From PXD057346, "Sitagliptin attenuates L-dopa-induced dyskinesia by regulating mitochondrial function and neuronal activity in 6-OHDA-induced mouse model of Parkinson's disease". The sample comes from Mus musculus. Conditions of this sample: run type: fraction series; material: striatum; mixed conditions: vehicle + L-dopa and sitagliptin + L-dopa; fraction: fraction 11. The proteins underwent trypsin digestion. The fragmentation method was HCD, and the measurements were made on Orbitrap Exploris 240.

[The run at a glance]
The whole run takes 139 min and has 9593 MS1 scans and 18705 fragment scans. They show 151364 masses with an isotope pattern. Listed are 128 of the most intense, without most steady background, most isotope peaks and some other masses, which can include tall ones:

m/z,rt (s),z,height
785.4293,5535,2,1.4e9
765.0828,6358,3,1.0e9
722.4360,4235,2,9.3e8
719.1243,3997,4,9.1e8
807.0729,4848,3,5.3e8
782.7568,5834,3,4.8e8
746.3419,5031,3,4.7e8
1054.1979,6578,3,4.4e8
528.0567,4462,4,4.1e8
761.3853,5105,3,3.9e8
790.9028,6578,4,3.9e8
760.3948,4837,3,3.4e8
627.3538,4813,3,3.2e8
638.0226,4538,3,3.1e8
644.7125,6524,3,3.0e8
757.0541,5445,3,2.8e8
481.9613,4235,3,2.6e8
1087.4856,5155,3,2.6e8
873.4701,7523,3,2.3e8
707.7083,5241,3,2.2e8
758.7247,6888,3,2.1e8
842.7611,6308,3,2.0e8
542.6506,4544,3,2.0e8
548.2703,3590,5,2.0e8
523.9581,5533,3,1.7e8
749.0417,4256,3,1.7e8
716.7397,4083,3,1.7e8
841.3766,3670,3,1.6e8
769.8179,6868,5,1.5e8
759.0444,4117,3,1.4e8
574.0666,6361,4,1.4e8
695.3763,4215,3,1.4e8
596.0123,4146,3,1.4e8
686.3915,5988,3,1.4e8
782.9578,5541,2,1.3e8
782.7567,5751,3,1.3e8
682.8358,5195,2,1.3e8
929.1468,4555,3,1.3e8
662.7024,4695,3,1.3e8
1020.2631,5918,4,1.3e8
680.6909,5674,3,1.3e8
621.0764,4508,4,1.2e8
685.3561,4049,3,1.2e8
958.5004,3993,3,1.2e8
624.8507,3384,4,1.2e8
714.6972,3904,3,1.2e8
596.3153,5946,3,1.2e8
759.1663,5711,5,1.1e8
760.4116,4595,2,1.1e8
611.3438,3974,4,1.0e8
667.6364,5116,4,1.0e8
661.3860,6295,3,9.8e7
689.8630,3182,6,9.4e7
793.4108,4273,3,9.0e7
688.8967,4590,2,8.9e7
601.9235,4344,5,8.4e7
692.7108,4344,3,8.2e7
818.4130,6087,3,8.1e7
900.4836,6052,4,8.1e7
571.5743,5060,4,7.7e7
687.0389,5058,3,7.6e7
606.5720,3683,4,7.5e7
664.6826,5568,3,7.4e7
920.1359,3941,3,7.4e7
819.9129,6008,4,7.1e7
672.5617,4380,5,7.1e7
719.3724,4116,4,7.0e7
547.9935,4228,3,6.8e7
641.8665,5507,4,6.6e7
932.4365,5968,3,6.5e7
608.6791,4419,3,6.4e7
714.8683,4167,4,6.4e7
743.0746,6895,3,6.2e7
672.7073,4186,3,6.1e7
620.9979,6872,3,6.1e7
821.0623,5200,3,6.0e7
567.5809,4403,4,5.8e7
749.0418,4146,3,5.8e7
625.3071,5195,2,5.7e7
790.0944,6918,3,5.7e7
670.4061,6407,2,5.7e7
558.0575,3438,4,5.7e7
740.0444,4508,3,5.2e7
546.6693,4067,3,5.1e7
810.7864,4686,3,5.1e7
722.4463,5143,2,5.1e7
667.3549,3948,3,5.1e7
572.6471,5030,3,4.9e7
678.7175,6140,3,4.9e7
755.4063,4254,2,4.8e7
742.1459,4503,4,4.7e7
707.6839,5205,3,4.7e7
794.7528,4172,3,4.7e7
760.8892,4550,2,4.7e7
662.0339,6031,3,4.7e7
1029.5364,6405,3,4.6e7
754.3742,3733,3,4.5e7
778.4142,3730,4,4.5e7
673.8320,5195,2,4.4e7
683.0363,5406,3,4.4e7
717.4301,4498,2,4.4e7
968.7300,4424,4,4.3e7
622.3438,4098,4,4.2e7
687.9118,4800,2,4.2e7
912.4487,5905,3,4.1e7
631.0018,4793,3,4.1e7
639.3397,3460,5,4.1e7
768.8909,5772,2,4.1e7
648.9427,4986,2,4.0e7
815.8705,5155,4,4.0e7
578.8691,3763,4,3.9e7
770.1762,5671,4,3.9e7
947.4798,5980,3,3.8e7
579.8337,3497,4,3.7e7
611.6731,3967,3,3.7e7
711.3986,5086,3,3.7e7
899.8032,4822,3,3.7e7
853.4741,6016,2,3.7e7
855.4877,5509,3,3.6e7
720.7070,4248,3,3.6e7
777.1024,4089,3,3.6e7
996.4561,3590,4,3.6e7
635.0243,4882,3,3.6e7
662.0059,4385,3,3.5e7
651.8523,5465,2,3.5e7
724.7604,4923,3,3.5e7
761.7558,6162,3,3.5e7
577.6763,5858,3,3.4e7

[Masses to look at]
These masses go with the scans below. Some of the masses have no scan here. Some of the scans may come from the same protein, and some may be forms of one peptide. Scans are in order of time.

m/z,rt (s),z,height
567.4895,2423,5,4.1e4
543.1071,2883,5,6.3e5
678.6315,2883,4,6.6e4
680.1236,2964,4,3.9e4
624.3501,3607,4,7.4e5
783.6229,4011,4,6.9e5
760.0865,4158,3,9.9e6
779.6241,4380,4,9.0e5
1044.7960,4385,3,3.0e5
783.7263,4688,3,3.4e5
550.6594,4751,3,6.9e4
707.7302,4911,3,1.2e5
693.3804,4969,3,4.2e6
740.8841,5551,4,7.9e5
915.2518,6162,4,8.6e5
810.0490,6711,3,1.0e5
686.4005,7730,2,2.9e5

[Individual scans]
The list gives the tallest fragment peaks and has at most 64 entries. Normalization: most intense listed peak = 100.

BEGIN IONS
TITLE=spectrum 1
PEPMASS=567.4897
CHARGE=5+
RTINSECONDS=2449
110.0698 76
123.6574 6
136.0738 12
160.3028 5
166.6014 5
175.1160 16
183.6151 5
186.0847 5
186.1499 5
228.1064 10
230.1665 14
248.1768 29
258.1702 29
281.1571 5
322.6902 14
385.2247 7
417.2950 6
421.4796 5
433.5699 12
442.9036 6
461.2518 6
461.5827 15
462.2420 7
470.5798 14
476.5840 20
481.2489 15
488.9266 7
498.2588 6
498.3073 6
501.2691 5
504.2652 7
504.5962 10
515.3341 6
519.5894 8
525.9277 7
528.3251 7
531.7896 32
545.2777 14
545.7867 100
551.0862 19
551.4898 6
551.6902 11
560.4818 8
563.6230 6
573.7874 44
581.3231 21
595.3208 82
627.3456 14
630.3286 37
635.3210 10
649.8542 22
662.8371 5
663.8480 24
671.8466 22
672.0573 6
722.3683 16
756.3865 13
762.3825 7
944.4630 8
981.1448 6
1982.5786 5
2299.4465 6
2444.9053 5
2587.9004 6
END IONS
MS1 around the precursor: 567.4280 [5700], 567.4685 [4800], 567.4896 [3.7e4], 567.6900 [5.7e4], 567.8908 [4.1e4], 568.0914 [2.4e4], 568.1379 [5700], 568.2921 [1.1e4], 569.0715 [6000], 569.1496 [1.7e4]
Candidate peptides:
  [TMT6plex]-LGQYRNEVHTM[Oxidation]LGQSTEEIRAR - probable
Source protein: Apolipoprotein E (Apoe, P08226)
Explained peaks: {"Imm-H": 110.0698, "Imm-Y": 136.0738, "y1+": 175.1160, "int(GQ)": 186.0847, "whole tag": 230.1665, "y4++": 258.1702, "y5++": 322.6902, "y3-NH3+": 385.2247, "b9+++": 442.9036, "b10+++": 476.5840, "y8++": 481.2489, "y4-NH3+": 498.3073, "y4+": 515.3341, "b3+": 528.3251, "y9++": 545.2777, "b7++": 545.7867, "y10++": 573.7874, "b8++": 595.3208, "y5-NH3+": 627.3456, "y11++": 630.3286, "b9++": 663.8480, "y6-NH3+": 756.3865, "y8-NH3+": 944.4630}

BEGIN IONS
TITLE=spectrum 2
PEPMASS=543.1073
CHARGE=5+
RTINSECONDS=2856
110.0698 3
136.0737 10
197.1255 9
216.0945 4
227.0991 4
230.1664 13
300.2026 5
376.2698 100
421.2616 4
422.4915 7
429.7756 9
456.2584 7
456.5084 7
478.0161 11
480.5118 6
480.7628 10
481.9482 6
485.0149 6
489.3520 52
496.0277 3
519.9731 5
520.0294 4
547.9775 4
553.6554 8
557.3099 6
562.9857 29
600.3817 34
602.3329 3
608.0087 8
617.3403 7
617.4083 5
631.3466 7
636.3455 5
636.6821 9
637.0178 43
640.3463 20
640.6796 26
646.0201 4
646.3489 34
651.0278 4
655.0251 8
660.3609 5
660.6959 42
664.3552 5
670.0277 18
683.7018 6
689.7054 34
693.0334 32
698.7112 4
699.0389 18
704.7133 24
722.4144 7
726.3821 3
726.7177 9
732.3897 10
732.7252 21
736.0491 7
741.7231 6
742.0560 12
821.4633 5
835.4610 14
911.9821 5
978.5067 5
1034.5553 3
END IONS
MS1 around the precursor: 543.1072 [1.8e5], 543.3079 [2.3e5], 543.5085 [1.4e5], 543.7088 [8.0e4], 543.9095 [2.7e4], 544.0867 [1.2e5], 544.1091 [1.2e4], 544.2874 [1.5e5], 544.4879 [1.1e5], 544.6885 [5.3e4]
Candidate peptides:
  [TMT6plex]-K[TMT6plex]RDELGFRPEYSASQLK[TMT6plex] - secure
Source protein: Poly [ADP-ribose] polymerase 1 (Parp1, P11103)
Explained peaks: {"Imm-Y": 136.0737, "int(SQ)": 216.0945, "int(PE)": 227.0991, "whole tag": 230.1664, "y1+": 376.2698, "b3-NH3++": 421.2616, "b3++": 429.7756, "y2+": 489.3520, "b9+++": 519.9731, "b10+++": 562.9857, "y3-NH3+": 600.3817, "b11+++": 617.3403, "y3+": 617.4083, "b12+++": 646.3489, "b13+++": 670.0277, "b14+++": 699.0389, "b8-NH3++": 722.4144, "b15+++": 741.7231, "b15+++ isotope": 742.0560, "b10-NH3++": 835.4610}

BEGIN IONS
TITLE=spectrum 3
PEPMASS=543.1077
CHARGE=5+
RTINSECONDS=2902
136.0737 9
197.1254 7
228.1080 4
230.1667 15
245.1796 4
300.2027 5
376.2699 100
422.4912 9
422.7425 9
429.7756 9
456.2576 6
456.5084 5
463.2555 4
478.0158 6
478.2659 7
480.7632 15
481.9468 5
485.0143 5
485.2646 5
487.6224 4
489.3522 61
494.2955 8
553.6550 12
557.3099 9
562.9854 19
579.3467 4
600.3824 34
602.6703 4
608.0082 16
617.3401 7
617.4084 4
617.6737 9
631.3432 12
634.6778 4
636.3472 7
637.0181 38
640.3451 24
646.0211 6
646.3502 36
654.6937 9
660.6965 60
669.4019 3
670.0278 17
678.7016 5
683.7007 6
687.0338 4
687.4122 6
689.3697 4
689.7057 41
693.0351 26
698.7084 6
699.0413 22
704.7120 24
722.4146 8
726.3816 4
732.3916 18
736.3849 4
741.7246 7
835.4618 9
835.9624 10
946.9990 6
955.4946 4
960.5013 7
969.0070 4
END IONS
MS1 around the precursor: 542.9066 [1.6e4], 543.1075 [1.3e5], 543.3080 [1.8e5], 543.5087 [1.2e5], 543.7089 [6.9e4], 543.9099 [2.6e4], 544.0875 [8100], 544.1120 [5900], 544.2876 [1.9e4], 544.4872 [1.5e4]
Same precursor as scan 2. The peaks in common include scan 2's b11+++, b12+++, b13+++, b14+++, b15+++, y1+, y2+ and y3+.
Candidate peptides:
  [TMT6plex]-K[TMT6plex]RDELGFRPEYSASQLK[TMT6plex] - secure
Source protein: Poly [ADP-ribose] polymerase 1 (Parp1, P11103)
Explained peaks: {"Imm-Y": 136.0737, "whole tag": 230.1667, "y2++": 245.1796, "y1+": 376.2699, "b3++": 429.7756, "b8+++": 487.6224, "y2+": 489.3522, "b4++": 494.2955, "b10+++": 562.9854, "b6++": 579.3467, "y3-NH3+": 600.3824, "b11+++": 617.3401, "y3+": 617.4084, "b11+++ isotope": 617.6737, "b12+++": 646.3502, "b13+++": 670.0278, "y4-NH3+": 687.4122, "b14+++": 699.0413, "b8-NH3++": 722.4146, "b15+++": 741.7246, "b10-NH3++": 835.4618, "b10-NH3++ isotope": 835.9624, "b12-NH3++": 960.5013}

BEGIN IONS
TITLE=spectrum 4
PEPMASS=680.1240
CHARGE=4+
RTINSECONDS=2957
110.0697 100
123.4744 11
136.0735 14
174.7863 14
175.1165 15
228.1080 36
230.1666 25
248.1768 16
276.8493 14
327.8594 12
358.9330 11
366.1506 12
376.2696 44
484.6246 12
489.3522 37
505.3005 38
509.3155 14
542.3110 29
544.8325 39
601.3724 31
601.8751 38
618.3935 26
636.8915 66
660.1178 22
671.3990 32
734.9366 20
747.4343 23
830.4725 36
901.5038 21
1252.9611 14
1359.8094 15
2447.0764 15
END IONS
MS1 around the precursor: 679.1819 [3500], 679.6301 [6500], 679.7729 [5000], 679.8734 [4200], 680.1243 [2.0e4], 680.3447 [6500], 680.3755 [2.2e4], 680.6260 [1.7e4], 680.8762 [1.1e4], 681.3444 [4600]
Candidate peptides:
  [TMT6plex]-SK[TMT6plex]LETAIASHQQAM[Oxidation]EELK[TMT6plex] - secure
Source protein: CAP-Gly domain-containing linker protein 1 (Clip1, Q922J3)
Explained peaks: {"Imm-H": 110.0697, "whole tag": 230.1666, "y1+": 376.2696, "y2+": 489.3522, "b5++": 509.3155, "b11+++": 542.3110, "b6++": 544.8325, "b7++": 601.3724, "b7++ isotope": 601.8751, "y3+": 618.3935, "b8++": 636.8915, "b9-H2O++": 671.3990, "y4+": 747.4343, "y5-CH4SO+": 830.4725, "y6-CH4SO+": 901.5038, "b9+": 1359.8094}

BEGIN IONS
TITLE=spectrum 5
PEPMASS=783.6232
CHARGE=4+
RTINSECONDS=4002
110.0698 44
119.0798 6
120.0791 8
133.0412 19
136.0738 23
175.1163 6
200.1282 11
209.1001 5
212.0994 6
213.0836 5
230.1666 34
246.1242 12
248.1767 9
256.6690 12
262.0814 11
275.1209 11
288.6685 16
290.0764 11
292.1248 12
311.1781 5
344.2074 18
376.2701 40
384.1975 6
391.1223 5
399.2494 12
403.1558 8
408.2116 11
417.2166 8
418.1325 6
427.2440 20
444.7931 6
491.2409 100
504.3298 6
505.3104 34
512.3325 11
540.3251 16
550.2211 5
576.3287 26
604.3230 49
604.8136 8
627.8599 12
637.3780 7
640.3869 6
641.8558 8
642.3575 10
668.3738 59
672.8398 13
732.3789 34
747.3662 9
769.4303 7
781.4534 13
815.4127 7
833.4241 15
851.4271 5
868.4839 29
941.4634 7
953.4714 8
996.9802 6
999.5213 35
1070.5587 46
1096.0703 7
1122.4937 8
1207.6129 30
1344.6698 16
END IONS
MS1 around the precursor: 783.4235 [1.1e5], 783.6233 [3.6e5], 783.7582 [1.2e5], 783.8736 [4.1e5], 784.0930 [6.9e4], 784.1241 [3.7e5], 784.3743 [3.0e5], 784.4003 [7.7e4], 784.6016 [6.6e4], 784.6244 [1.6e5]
Candidate peptides:
  [TMT6plex]-GGM[Oxidation]IQTC[Carbamidomethyl]EQYQFVHHAMSLYEK[TMT6plex] - secure
Source protein: Tyrosine-protein phosphatase non-receptor type 5 (Ptpn5, P54830)
Explained peaks: {"Imm-H": 110.0698, "Imm-F": 120.0791, "Imm-C(cam)": 133.0412, "Imm-Y": 136.0738, "int(HA)": 209.1001, "whole tag": 230.1666, "int(TC[Carbamidomethyl])": 262.0814, "int(HH)": 275.1209, "int(C[Carbamidomethyl]E)": 290.0764, "int(QY)": 292.1248, "b2+": 344.2074, "y1+": 376.2701, "int(FVH)": 384.1975, "int(TC[Carbamidomethyl]E)": 391.1223, "int(C[Carbamidomethyl]EQ)": 418.1325, "b3-CH4SO+": 427.2440, "b3+": 491.2409, "y2+": 505.3104, "b4-CH4SO+": 540.3251, "a4+": 576.3287, "b4+": 604.3230, "y3+": 668.3738, "y9++": 672.8398, "b5+": 732.3789, "b6-CH4SO+": 769.4303, "y4+": 781.4534, "b6-H2O+": 815.4127, "b6+": 833.4241, "y12-NH3++": 851.4271, "y5+": 868.4839, "y13++": 941.4634, "y14-NH3++": 996.9802, "y6+": 999.5213, "y7+": 1070.5587, "b8+": 1122.4937, "y8+": 1207.6129, "y9+": 1344.6698}

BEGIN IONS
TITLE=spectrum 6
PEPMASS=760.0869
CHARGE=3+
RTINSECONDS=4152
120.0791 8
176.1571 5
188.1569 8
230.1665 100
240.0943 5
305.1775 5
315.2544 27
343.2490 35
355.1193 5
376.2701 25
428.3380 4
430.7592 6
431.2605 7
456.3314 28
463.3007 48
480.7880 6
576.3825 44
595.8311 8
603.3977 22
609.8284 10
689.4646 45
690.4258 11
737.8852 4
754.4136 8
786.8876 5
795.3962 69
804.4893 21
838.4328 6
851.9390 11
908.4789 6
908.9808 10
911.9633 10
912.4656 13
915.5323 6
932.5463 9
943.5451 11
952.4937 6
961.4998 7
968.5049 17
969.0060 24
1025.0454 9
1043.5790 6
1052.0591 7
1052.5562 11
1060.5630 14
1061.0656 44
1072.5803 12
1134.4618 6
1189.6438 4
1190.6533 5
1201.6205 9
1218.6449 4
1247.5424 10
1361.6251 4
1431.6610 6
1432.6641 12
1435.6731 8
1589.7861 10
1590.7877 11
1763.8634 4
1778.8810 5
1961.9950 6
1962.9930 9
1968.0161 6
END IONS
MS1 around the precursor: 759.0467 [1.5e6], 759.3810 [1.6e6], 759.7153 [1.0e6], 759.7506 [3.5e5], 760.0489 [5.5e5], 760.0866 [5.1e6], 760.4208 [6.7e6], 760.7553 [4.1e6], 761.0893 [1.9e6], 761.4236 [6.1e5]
Candidate peptides:
  [TMT6plex]-ILFSNREEQQDILSK[TMT6plex] - secure
Source protein: Cyclin-G-associated kinase (Gak, Q99KY4)
Explained peaks: {"Imm-F": 120.0791, "whole tag": 230.1665, "a1+": 315.2544, "b1+": 343.2490, "y1+": 376.2701, "a2+": 428.3380, "b2+": 456.3314, "y2+": 463.3007, "b6++": 480.7880, "y3+": 576.3825, "b3+": 603.3977, "b8++": 609.8284, "y4+": 689.4646, "b4+": 690.4258, "b10++": 737.8852, "precursor-NH3+++": 754.4136, "b11-NH3++": 786.8876, "b11++": 795.3962, "y5+": 804.4893, "y12++": 838.4328, "b12++": 851.9390, "b13++": 908.4789, "b13++ isotope": 908.9808, "y13++": 911.9633, "y13++ isotope": 912.4656, "y6+": 932.5463, "b6-NH3+": 943.5451, "y14++": 968.5049, "y14++ isotope": 969.0060, "y7-NH3+": 1043.5790, "b7-NH3+": 1072.5803, "y8+": 1189.6438, "a8+": 1190.6533, "b8-NH3+": 1201.6205, "b8+": 1218.6449, "b11+": 1589.7861, "b11+ isotope": 1590.7877}

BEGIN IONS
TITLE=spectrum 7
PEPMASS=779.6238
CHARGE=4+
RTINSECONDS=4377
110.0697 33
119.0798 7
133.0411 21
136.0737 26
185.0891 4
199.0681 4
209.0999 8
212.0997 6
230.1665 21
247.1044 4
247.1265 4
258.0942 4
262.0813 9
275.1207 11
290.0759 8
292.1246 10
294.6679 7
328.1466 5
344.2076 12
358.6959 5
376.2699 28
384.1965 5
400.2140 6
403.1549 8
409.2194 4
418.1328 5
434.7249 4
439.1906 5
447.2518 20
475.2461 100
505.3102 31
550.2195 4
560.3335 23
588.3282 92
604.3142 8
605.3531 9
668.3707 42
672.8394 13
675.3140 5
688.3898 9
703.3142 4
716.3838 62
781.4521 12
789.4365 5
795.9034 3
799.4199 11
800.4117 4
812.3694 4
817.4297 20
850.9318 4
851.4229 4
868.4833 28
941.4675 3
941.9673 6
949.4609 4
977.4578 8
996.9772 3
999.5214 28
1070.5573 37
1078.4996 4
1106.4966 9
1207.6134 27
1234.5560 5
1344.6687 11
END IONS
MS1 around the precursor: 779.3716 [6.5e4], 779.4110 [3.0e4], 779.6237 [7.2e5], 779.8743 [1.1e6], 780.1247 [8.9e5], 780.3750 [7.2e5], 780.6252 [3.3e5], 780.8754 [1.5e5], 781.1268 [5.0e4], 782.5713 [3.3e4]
Against scan 5, this peptide measures about 16.00 Da lighter. Shared peaks include scan 5's y4+, y5+, y6+, y7+, y8+, y9+, y9++ and y13++. Shifted by that mass: scan 5's b3+ to 475.2461, b4+ to 588.3282, b5+ to 716.3838, b6+ to 817.4297, b8+ to 1106.4966.
Candidate peptides:
  [TMT6plex]-GGMIQTC[Carbamidomethyl]EQYQFVHHAMSLYEK[TMT6plex] - secure
Source protein: Tyrosine-protein phosphatase non-receptor type 5 (Ptpn5, P54830)
Explained peaks: {"Imm-H": 110.0697, "Imm-C(cam)": 133.0411, "Imm-Y": 136.0737, "int(HA)": 209.0999, "whole tag": 230.1665, "int(HH-CO)": 247.1265, "int(TC[Carbamidomethyl])": 262.0813, "int(HH)": 275.1207, "int(C[Carbamidomethyl]E)": 290.0759, "int(QY)": 292.1246, "b2+": 344.2076, "y1+": 376.2699, "int(FVH)": 384.1965, "int(C[Carbamidomethyl]EQ)": 418.1328, "int(YQF)": 439.1906, "a3+": 447.2518, "b3+": 475.2461, "y2+": 505.3102, "a4+": 560.3335, "b4+": 588.3282, "y8++": 604.3142, "y3+": 668.3707, "y9++": 672.8394, "a5+": 688.3898, "b5+": 716.3838, "y4+": 781.4521, "a6+": 789.4365, "y11++": 795.9034, "b6-H2O+": 799.4199, "b6-NH3+": 800.4117, "b6+": 817.4297, "y12-H2O++": 850.9318, "y12-NH3++": 851.4229, "y5+": 868.4833, "y13++": 941.4675, "y13++ isotope": 941.9673, "a7+": 949.4609, "b7+": 977.4578, "y14-NH3++": 996.9772, "y6+": 999.5214, "y7+": 1070.5573, "a8+": 1078.4996, "b8+": 1106.4966, "y8+": 1207.6134, "b9+": 1234.5560, "y9+": 1344.6687}

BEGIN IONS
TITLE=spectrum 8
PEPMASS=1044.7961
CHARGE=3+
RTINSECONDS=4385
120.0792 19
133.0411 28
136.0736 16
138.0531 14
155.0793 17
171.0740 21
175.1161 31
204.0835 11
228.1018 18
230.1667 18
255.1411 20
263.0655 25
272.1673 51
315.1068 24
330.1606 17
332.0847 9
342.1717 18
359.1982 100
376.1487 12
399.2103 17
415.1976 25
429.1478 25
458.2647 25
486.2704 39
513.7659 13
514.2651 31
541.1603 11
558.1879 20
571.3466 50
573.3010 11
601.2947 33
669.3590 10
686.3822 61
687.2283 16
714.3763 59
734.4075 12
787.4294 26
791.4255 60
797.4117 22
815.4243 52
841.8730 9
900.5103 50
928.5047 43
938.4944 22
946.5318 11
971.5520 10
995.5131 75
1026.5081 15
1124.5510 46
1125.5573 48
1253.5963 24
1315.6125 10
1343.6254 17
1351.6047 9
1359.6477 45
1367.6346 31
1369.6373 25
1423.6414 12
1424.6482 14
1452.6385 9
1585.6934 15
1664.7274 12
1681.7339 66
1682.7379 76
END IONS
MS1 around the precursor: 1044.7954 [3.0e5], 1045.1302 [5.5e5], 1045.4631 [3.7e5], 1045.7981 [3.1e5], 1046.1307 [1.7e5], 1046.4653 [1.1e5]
Candidate peptides:
  RGSNVSLTLDM[Oxidation]C[Carbamidomethyl]TPGC[Carbamidomethyl]NEEGFGYLVSPR - secure
Source protein: Tyrosine-protein phosphatase non-receptor type 5 (Ptpn5, P54830)
Explained peaks: {"Imm-F": 120.0792, "Imm-C(cam)": 133.0411, "Imm-Y": 136.0736, "int(PG)": 155.0793, "y1+": 175.1161, "y2-NH3+": 255.1411, "int(DM[Oxidation])": 263.0655, "y2+": 272.1673, "int(PGC[Carbamidomethyl])": 315.1068, "int(TLD)": 330.1606, "y3-NH3+": 342.1717, "y3+": 359.1982, "int(LDM[Oxidation])": 376.1487, "b8-H2O++": 399.2103, "b4+": 415.1976, "int(PGC[Carbamidomethyl]N)": 429.1478, "y4+": 458.2647, "a5+": 486.2704, "b5+": 514.2651, "int(PGC[Carbamidomethyl]NE)": 558.1879, "y5+": 571.3466, "a6+": 573.3010, "b6+": 601.2947, "a7+": 686.3822, "int(PGC[Carbamidomethyl]NEE)": 687.2283, "b7+": 714.3763, "y6+": 734.4075, "a8+": 787.4294, "y7+": 791.4255, "b8-H2O+": 797.4117, "b8+": 815.4243, "a9+": 900.5103, "b9+": 928.5047, "y8+": 938.4944, "y9+": 995.5131, "b10-NH3+": 1026.5081, "y10+": 1124.5510, "y10+ isotope": 1125.5573, "y11+": 1253.5963, "y12+": 1367.6346, "y15+": 1681.7339, "y15+ isotope": 1682.7379}

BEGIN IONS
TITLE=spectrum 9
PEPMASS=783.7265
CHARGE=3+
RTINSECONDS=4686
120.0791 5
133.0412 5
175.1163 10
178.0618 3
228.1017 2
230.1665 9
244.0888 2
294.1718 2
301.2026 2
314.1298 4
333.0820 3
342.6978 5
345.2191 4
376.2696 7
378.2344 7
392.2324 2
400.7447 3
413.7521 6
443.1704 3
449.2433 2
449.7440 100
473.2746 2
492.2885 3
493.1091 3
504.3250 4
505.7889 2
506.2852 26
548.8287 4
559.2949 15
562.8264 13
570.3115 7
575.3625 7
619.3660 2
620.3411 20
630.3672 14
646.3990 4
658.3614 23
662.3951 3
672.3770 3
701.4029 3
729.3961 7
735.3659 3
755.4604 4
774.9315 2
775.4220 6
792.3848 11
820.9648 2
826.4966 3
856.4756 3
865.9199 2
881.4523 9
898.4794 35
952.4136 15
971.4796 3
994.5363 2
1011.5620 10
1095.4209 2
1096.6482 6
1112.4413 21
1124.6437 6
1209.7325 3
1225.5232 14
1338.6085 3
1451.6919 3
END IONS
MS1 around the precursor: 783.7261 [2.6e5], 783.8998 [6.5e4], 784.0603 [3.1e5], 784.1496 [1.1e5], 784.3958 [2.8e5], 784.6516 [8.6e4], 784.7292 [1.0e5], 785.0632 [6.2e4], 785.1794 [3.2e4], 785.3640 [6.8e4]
Candidate peptides:
  [TMT6plex]-RGSGPVDLLLC[Carbamidomethyl]C[Carbamidomethyl]GDFQAVR - secure
Source protein: Lariat debranching enzyme (Dbr1, Q923B1)
Explained peaks: {"Imm-F": 120.0791, "Imm-C(cam)": 133.0412, "y1+": 175.1163, "whole tag": 230.1665, "b4++": 294.1718, "int(C[Carbamidomethyl]GD)": 333.0820, "b5++": 342.6978, "y3+": 345.2191, "b6++": 392.2324, "b7++": 449.7440, "y4+": 473.2746, "int(C[Carbamidomethyl]C[Carbamidomethyl]GD)": 493.1091, "b8++": 506.2852, "b9++": 562.8264, "b4-NH3+": 570.3115, "b10++": 619.3660, "y5+": 620.3411, "y6+": 735.3659, "y7+": 792.3848, "b7-NH3+": 881.4523, "b7+": 898.4794, "y8+": 952.4136, "b8-NH3+": 994.5363, "b8+": 1011.5620, "y9-NH3+": 1095.4209, "a9+": 1096.6482, "y9+": 1112.4413, "b9+": 1124.6437, "y10+": 1225.5232, "y11+": 1338.6085, "y12+": 1451.6919}

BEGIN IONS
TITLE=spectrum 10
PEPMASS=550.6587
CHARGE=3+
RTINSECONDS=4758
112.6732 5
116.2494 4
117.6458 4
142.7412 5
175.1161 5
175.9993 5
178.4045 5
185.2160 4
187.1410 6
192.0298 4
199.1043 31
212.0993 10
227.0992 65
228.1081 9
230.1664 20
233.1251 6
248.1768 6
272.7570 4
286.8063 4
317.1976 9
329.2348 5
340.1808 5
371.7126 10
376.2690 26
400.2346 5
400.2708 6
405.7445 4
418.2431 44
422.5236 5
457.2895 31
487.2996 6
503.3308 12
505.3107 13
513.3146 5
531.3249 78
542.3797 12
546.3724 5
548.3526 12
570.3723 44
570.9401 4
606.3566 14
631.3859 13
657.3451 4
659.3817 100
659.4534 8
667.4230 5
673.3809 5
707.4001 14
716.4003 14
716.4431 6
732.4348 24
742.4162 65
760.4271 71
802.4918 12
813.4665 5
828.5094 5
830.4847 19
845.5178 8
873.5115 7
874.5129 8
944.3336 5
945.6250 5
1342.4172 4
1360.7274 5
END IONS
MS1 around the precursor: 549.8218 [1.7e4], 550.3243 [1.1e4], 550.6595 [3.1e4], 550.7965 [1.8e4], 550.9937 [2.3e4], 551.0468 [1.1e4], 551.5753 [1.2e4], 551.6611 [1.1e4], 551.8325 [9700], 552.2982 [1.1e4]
Candidate peptides:
  [TMT6plex]-VQIPYLTTEK[TMT6plex] - secure
Source protein: RalBP1-associated Eps domain-containing protein 2 (Reps2, Q80XA6)
Explained peaks: {"whole tag": 230.1664, "b1+": 329.2348, "y1+": 376.2690, "b2+": 457.2895, "y2-H2O+": 487.2996, "y2+": 505.3107, "a3+": 542.3797, "b3+": 570.3723, "y3+": 606.3566, "b4+": 667.4230, "y4+": 707.4001, "a5+": 802.4918, "b5+": 830.4847}

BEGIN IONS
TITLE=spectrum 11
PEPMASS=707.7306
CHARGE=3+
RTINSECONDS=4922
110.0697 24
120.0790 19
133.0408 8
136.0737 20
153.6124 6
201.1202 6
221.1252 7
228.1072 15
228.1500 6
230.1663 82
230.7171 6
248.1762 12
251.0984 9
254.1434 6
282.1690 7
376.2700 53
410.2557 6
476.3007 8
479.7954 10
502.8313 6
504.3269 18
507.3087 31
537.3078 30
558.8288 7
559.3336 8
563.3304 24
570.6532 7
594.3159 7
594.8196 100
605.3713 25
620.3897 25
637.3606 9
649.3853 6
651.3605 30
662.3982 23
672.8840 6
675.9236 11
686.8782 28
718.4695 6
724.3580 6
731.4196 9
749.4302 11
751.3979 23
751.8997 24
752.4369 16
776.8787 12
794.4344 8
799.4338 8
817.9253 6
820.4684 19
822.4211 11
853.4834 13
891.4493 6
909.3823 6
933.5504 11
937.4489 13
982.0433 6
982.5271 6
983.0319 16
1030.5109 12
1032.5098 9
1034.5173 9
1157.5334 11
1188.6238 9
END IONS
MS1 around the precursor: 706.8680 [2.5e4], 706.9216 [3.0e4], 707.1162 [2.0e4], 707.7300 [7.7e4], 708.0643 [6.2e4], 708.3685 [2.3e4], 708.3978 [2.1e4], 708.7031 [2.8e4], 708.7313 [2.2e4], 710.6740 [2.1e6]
Candidate peptides:
  [TMT6plex]-EK[TMT6plex]LEN[Deamidated]DIAEIMK[TMT6plex] - secure
Source protein: CAP-Gly domain-containing linker protein 1 (Clip1, Q922J3)
Explained peaks: {"whole tag": 230.1663, "y1+": 376.2700, "b4++": 479.7954, "y2+": 507.3087, "b5++": 537.3078, "b6++": 594.8196, "y3+": 620.3897, "b7++": 651.3605, "b8++": 686.8782, "y4-H2O+": 731.4196, "y4+": 749.4302, "b9++": 751.3979, "b9++ isotope": 751.8997, "b10-NH3++": 799.4338, "y5+": 820.4684, "y6+": 933.5504, "b6+": 1188.6238}

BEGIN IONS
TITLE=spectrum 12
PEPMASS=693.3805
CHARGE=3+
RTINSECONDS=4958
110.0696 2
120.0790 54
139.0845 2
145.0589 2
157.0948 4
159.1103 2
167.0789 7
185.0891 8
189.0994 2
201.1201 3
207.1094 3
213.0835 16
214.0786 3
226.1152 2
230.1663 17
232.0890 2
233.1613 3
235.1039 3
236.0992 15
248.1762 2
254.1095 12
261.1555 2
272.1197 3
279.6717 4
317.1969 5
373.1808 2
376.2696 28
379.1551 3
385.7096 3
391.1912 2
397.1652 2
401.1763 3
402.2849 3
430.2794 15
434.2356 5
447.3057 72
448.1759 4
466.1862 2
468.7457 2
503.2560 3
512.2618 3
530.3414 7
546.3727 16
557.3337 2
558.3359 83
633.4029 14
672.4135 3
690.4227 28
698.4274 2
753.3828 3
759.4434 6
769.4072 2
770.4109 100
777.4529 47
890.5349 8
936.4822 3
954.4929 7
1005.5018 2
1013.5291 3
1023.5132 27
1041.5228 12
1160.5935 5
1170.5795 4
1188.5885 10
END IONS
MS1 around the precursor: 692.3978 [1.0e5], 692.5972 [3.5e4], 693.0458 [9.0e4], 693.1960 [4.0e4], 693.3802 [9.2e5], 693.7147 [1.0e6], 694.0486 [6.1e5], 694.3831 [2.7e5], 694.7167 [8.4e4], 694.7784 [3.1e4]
Candidate peptides:
  [TMT6plex]-SLQPDPSSFISGSVAK[TMT6plex] - secure
Source protein: RalBP1-associated Eps domain-containing protein 2 (Reps2, Q80XA6)
Explained peaks: {"Imm-F": 120.0790, "int(SG)": 145.0589, "int(PS-CO)": 157.0948, "int(PS-H2O)": 167.0789, "int(PS)": 185.0891, "int(IS)": 201.1201, "int(SF-CO)": 207.1094, "int(PD)": 213.0835, "int(SGS-H2O)": 214.0786, "int(QP)": 226.1152, "whole tag": 230.1663, "int(SGS)": 232.0890, "int(FI-CO)": 233.1613, "int(SF)": 235.1039, "int(PSS-H2O)": 254.1095, "int(FI)": 261.1555, "int(PSS)": 272.1197, "b1+": 317.1969, "y1+": 376.2696, "int(PDPS)": 397.1652, "a2+": 402.2849, "b2+": 430.2794, "y2+": 447.3057, "a3+": 530.3414, "y3+": 546.3727, "b3+": 558.3359, "y4+": 633.4029, "y5-H2O+": 672.4135, "y5+": 690.4227, "b5-NH3+": 753.3828, "y6-H2O+": 759.4434, "b5+": 770.4109, "y6+": 777.4529, "y7+": 890.5349, "b7-H2O+": 936.4822, "b7+": 954.4929, "a8+": 1013.5291, "b8-H2O+": 1023.5132, "b8+": 1041.5228, "a9+": 1160.5935, "b9-H2O+": 1170.5795, "b9+": 1188.5885}

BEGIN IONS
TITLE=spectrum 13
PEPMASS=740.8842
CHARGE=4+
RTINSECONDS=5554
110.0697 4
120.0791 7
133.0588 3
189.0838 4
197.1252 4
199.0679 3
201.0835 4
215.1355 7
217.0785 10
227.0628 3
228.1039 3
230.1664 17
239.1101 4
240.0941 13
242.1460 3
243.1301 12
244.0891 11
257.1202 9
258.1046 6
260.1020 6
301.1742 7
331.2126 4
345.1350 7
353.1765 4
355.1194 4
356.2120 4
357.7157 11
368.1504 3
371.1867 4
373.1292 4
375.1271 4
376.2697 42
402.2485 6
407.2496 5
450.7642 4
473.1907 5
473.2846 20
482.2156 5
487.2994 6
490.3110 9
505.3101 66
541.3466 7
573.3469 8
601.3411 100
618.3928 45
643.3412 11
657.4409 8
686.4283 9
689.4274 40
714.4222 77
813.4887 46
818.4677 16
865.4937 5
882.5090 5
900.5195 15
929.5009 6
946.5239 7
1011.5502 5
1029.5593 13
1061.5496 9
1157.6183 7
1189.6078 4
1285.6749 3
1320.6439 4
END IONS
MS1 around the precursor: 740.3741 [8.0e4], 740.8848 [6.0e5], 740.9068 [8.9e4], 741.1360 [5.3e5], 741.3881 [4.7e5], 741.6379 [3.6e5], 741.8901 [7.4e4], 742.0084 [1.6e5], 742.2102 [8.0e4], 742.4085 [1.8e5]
Candidate peptides:
  [TMT6plex]-TAAQIVSEQQLELMQDQEALEK[TMT6plex] - secure
Source protein: Glutamyl-tRNA(Gln) amidotransferase subunit B, mitochondrial (Gatb, Q99JT1)
Explained peaks: {"int(SE-CO)": 189.0838, "int(SE-H2O)": 199.0679, "int(EA)": 201.0835, "int(LE-CO)": 215.1355, "int(SE)": 217.0785, "whole tag": 230.1664, "int(EQ-H2O)": 240.0941, "int(QI)": 242.1460, "int(LE)": 243.1301, "int(QD)": 244.0891, "int(QQ)": 257.1202, "int(EQ)": 258.1046, "int(MQ)": 260.1020, "b1+": 331.2126, "int(SEQ)": 345.1350, "int(QLE-H2O)": 353.1765, "int(DQE-H2O)": 355.1194, "int(LEL)": 356.2120, "int(QLE)": 371.1867, "int(DQE)": 373.1292, "int(MQD)": 375.1271, "y1+": 376.2697, "b2+": 402.2485, "int(SEQQ)": 473.1907, "b3+": 473.2846, "y2-H2O+": 487.2994, "y2+": 505.3101, "a4+": 573.3469, "b4+": 601.3411, "y3+": 618.3928, "a5+": 686.4283, "y4+": 689.4274, "b5+": 714.4222, "b6+": 813.4887, "y5+": 818.4677, "b7-H2O+": 882.5090, "b7+": 900.5195, "y6-NH3+": 929.5009, "y6+": 946.5239, "b8-H2O+": 1011.5502, "b8+": 1029.5593, "y7+": 1061.5496, "b9+": 1157.6183, "y8+": 1189.6078, "b10+": 1285.6749, "y9+": 1320.6439}

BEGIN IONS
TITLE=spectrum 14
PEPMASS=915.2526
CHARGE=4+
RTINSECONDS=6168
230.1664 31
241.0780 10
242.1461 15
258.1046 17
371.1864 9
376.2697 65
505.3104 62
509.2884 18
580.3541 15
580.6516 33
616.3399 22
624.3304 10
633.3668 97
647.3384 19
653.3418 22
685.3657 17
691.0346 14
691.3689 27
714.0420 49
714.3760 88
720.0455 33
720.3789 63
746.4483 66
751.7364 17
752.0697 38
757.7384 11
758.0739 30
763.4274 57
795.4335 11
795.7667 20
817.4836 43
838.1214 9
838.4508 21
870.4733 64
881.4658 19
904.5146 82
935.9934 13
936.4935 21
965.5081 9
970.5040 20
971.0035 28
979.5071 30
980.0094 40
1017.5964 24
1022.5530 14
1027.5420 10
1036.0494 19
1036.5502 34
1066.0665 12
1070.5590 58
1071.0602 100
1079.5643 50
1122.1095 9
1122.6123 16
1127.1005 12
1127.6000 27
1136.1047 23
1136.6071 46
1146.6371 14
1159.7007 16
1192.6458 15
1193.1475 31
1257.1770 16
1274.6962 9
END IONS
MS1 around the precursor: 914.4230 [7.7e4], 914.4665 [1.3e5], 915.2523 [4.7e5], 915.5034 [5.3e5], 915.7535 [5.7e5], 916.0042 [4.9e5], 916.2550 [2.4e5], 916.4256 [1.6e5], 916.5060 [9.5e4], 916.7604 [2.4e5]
Candidate peptides:
  [TMT6plex]-RLESSK[TMT6plex]PPGDVDMSLSLLQEISALQEK[TMT6plex] - secure
Source protein: CAP-Gly domain-containing linker protein 1 (Clip1, Q922J3)
Explained peaks: {"whole tag": 230.1664, "int(LQ)": 242.1461, "int(QE)": 258.1046, "int(LQE)": 371.1864, "y1+": 376.2697, "y2+": 505.3104, "b10+++": 509.2884, "b6++": 580.3541, "b12+++": 580.6516, "y3-NH3+": 616.3399, "b13+++": 624.3304, "y3+": 633.3668, "b14+++": 653.3418, "b15+++": 691.0346, "b15+++ isotope": 691.3689, "b16+++": 720.0455, "b16+++ isotope": 720.3789, "y4+": 746.4483, "b17+++": 757.7384, "b17+++ isotope": 758.0739, "b10++": 763.4274, "b18+++": 795.4335, "b18+++ isotope": 795.7667, "y5+": 817.4836, "b19+++": 838.1214, "b19+++ isotope": 838.4508, "b12++": 870.4733, "y6+": 904.5146, "b13++": 935.9934, "b13++ isotope": 936.4935, "b14-H2O++": 970.5040, "b14-NH3++": 971.0035, "b14++": 979.5071, "b14++ isotope": 980.0094, "y7+": 1017.5964, "b15-NH3++": 1027.5420, "b15++": 1036.0494, "b15++ isotope": 1036.5502, "b16-H2O++": 1070.5590, "b16-NH3++": 1071.0602, "b16++": 1079.5643, "b17-H2O++": 1127.1005, "b17-NH3++": 1127.6000, "b17++": 1136.1047, "b17++ isotope": 1136.6071, "y8+": 1146.6371, "b6+": 1159.7007, "b18++": 1192.6458, "b18++ isotope": 1193.1475, "y9+": 1274.6962}

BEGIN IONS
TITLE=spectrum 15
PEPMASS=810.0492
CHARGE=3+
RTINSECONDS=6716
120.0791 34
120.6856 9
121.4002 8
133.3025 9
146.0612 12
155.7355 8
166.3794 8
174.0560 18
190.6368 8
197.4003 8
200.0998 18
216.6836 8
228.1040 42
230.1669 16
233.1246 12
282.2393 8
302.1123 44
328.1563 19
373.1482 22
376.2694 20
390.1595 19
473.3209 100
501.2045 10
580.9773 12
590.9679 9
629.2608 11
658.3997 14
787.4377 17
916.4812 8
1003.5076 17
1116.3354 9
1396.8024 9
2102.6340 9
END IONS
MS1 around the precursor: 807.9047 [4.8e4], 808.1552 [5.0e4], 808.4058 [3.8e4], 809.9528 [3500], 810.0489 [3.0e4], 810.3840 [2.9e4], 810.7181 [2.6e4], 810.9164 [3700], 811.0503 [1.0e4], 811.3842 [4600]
Candidate peptides:
  [Acetyl]-MQAQQLPYEFFSEENAPK[TMT6plex] - secure
Source protein: Son of sevenless homolog 1 (Sos1, Q62245)
Explained peaks: {"Imm-F": 120.0791, "a1+": 146.0612, "b1+": 174.0560, "int(QA)": 200.0998, "whole tag": 230.1669, "b2+": 302.1123, "int(QAQ)": 328.1563, "b3+": 373.1482, "y1+": 376.2694, "int(PYE)": 390.1595, "y2+": 473.3209, "b4+": 501.2045, "b5+": 629.2608, "y4+": 658.3997, "y5+": 787.4377, "y6+": 916.4812, "y7+": 1003.5076}

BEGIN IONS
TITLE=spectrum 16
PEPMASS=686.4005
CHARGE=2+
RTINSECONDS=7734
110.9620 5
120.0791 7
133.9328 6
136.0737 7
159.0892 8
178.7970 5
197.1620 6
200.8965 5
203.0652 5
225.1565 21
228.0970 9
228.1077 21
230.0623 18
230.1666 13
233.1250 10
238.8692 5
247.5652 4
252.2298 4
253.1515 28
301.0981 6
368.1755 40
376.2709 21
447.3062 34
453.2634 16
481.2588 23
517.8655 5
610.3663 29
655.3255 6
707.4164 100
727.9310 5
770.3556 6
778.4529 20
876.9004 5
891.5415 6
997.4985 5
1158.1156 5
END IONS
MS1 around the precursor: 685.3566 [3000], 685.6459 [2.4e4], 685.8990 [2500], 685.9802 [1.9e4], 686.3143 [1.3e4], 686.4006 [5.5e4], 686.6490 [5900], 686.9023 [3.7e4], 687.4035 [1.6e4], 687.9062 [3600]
Candidate peptides: not identified

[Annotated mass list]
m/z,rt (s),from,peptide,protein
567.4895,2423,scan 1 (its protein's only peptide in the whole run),[TMT6plex]-LGQYRNEVHTM[Oxidation]LGQSTEEIRAR,Apoe (rests on one peptide)
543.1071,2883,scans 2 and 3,[TMT6plex]-K[TMT6plex]RDELGFRPEYSASQLK[TMT6plex],Parp1
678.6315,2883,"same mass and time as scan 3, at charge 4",[TMT6plex]-K[TMT6plex]RDELGFRPEYSASQLK[TMT6plex],Parp1
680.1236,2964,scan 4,[TMT6plex]-SK[TMT6plex]LETAIASHQQAM[Oxidation]EELK[TMT6plex],Clip1
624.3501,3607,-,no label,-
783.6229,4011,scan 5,[TMT6plex]-GGM[Oxidation]IQTC[Carbamidomethyl]EQYQFVHHAMSLYEK[TMT6plex],Ptpn5
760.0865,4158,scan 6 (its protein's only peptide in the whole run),[TMT6plex]-ILFSNREEQQDILSK[TMT6plex],Gak (rests on one peptide)
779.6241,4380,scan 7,[TMT6plex]-GGMIQTC[Carbamidomethyl]EQYQFVHHAMSLYEK[TMT6plex],Ptpn5
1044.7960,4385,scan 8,RGSNVSLTLDM[Oxidation]C[Carbamidomethyl]TPGC[Carbamidomethyl]NEEGFGYLVSPR,Ptpn5
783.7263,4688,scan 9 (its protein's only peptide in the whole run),[TMT6plex]-RGSGPVDLLLC[Carbamidomethyl]C[Carbamidomethyl]GDFQAVR,Dbr1 (rests on one peptide)
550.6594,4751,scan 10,[TMT6plex]-VQIPYLTTEK[TMT6plex],Reps2
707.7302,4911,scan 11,[TMT6plex]-EK[TMT6plex]LEN[Deamidated]DIAEIMK[TMT6plex],Clip1
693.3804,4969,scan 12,[TMT6plex]-SLQPDPSSFISGSVAK[TMT6plex],Reps2
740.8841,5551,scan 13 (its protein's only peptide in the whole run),[TMT6plex]-TAAQIVSEQQLELMQDQEALEK[TMT6plex],Gatb (rests on one peptide)
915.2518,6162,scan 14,[TMT6plex]-RLESSK[TMT6plex]PPGDVDMSLSLLQEISALQEK[TMT6plex],Clip1
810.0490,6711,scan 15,[Acetyl]-MQAQQLPYEFFSEENAPK[TMT6plex],Sos1
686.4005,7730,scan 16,no label,-

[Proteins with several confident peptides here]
- Scans 4, 11 and 14: 3 peptides of CAP-Gly domain-containing linker protein 1 (Clip1, Q922J3). These scans cover residues 485-511, 578-595 and 877-888 of its 1391 residues.
- Scans 5, 7 and 8: 2 peptides of Tyrosine-protein phosphatase non-receptor type 5 (Ptpn5, P54830). These scans cover residues 219-246 and 512-533 of its 541 residues.
- Scans 10 and 12: 2 peptides of RalBP1-associated Eps domain-containing protein 2 (Reps2, Q80XA6). These scans cover residues 148-157 and 278-293 of its 647 residues.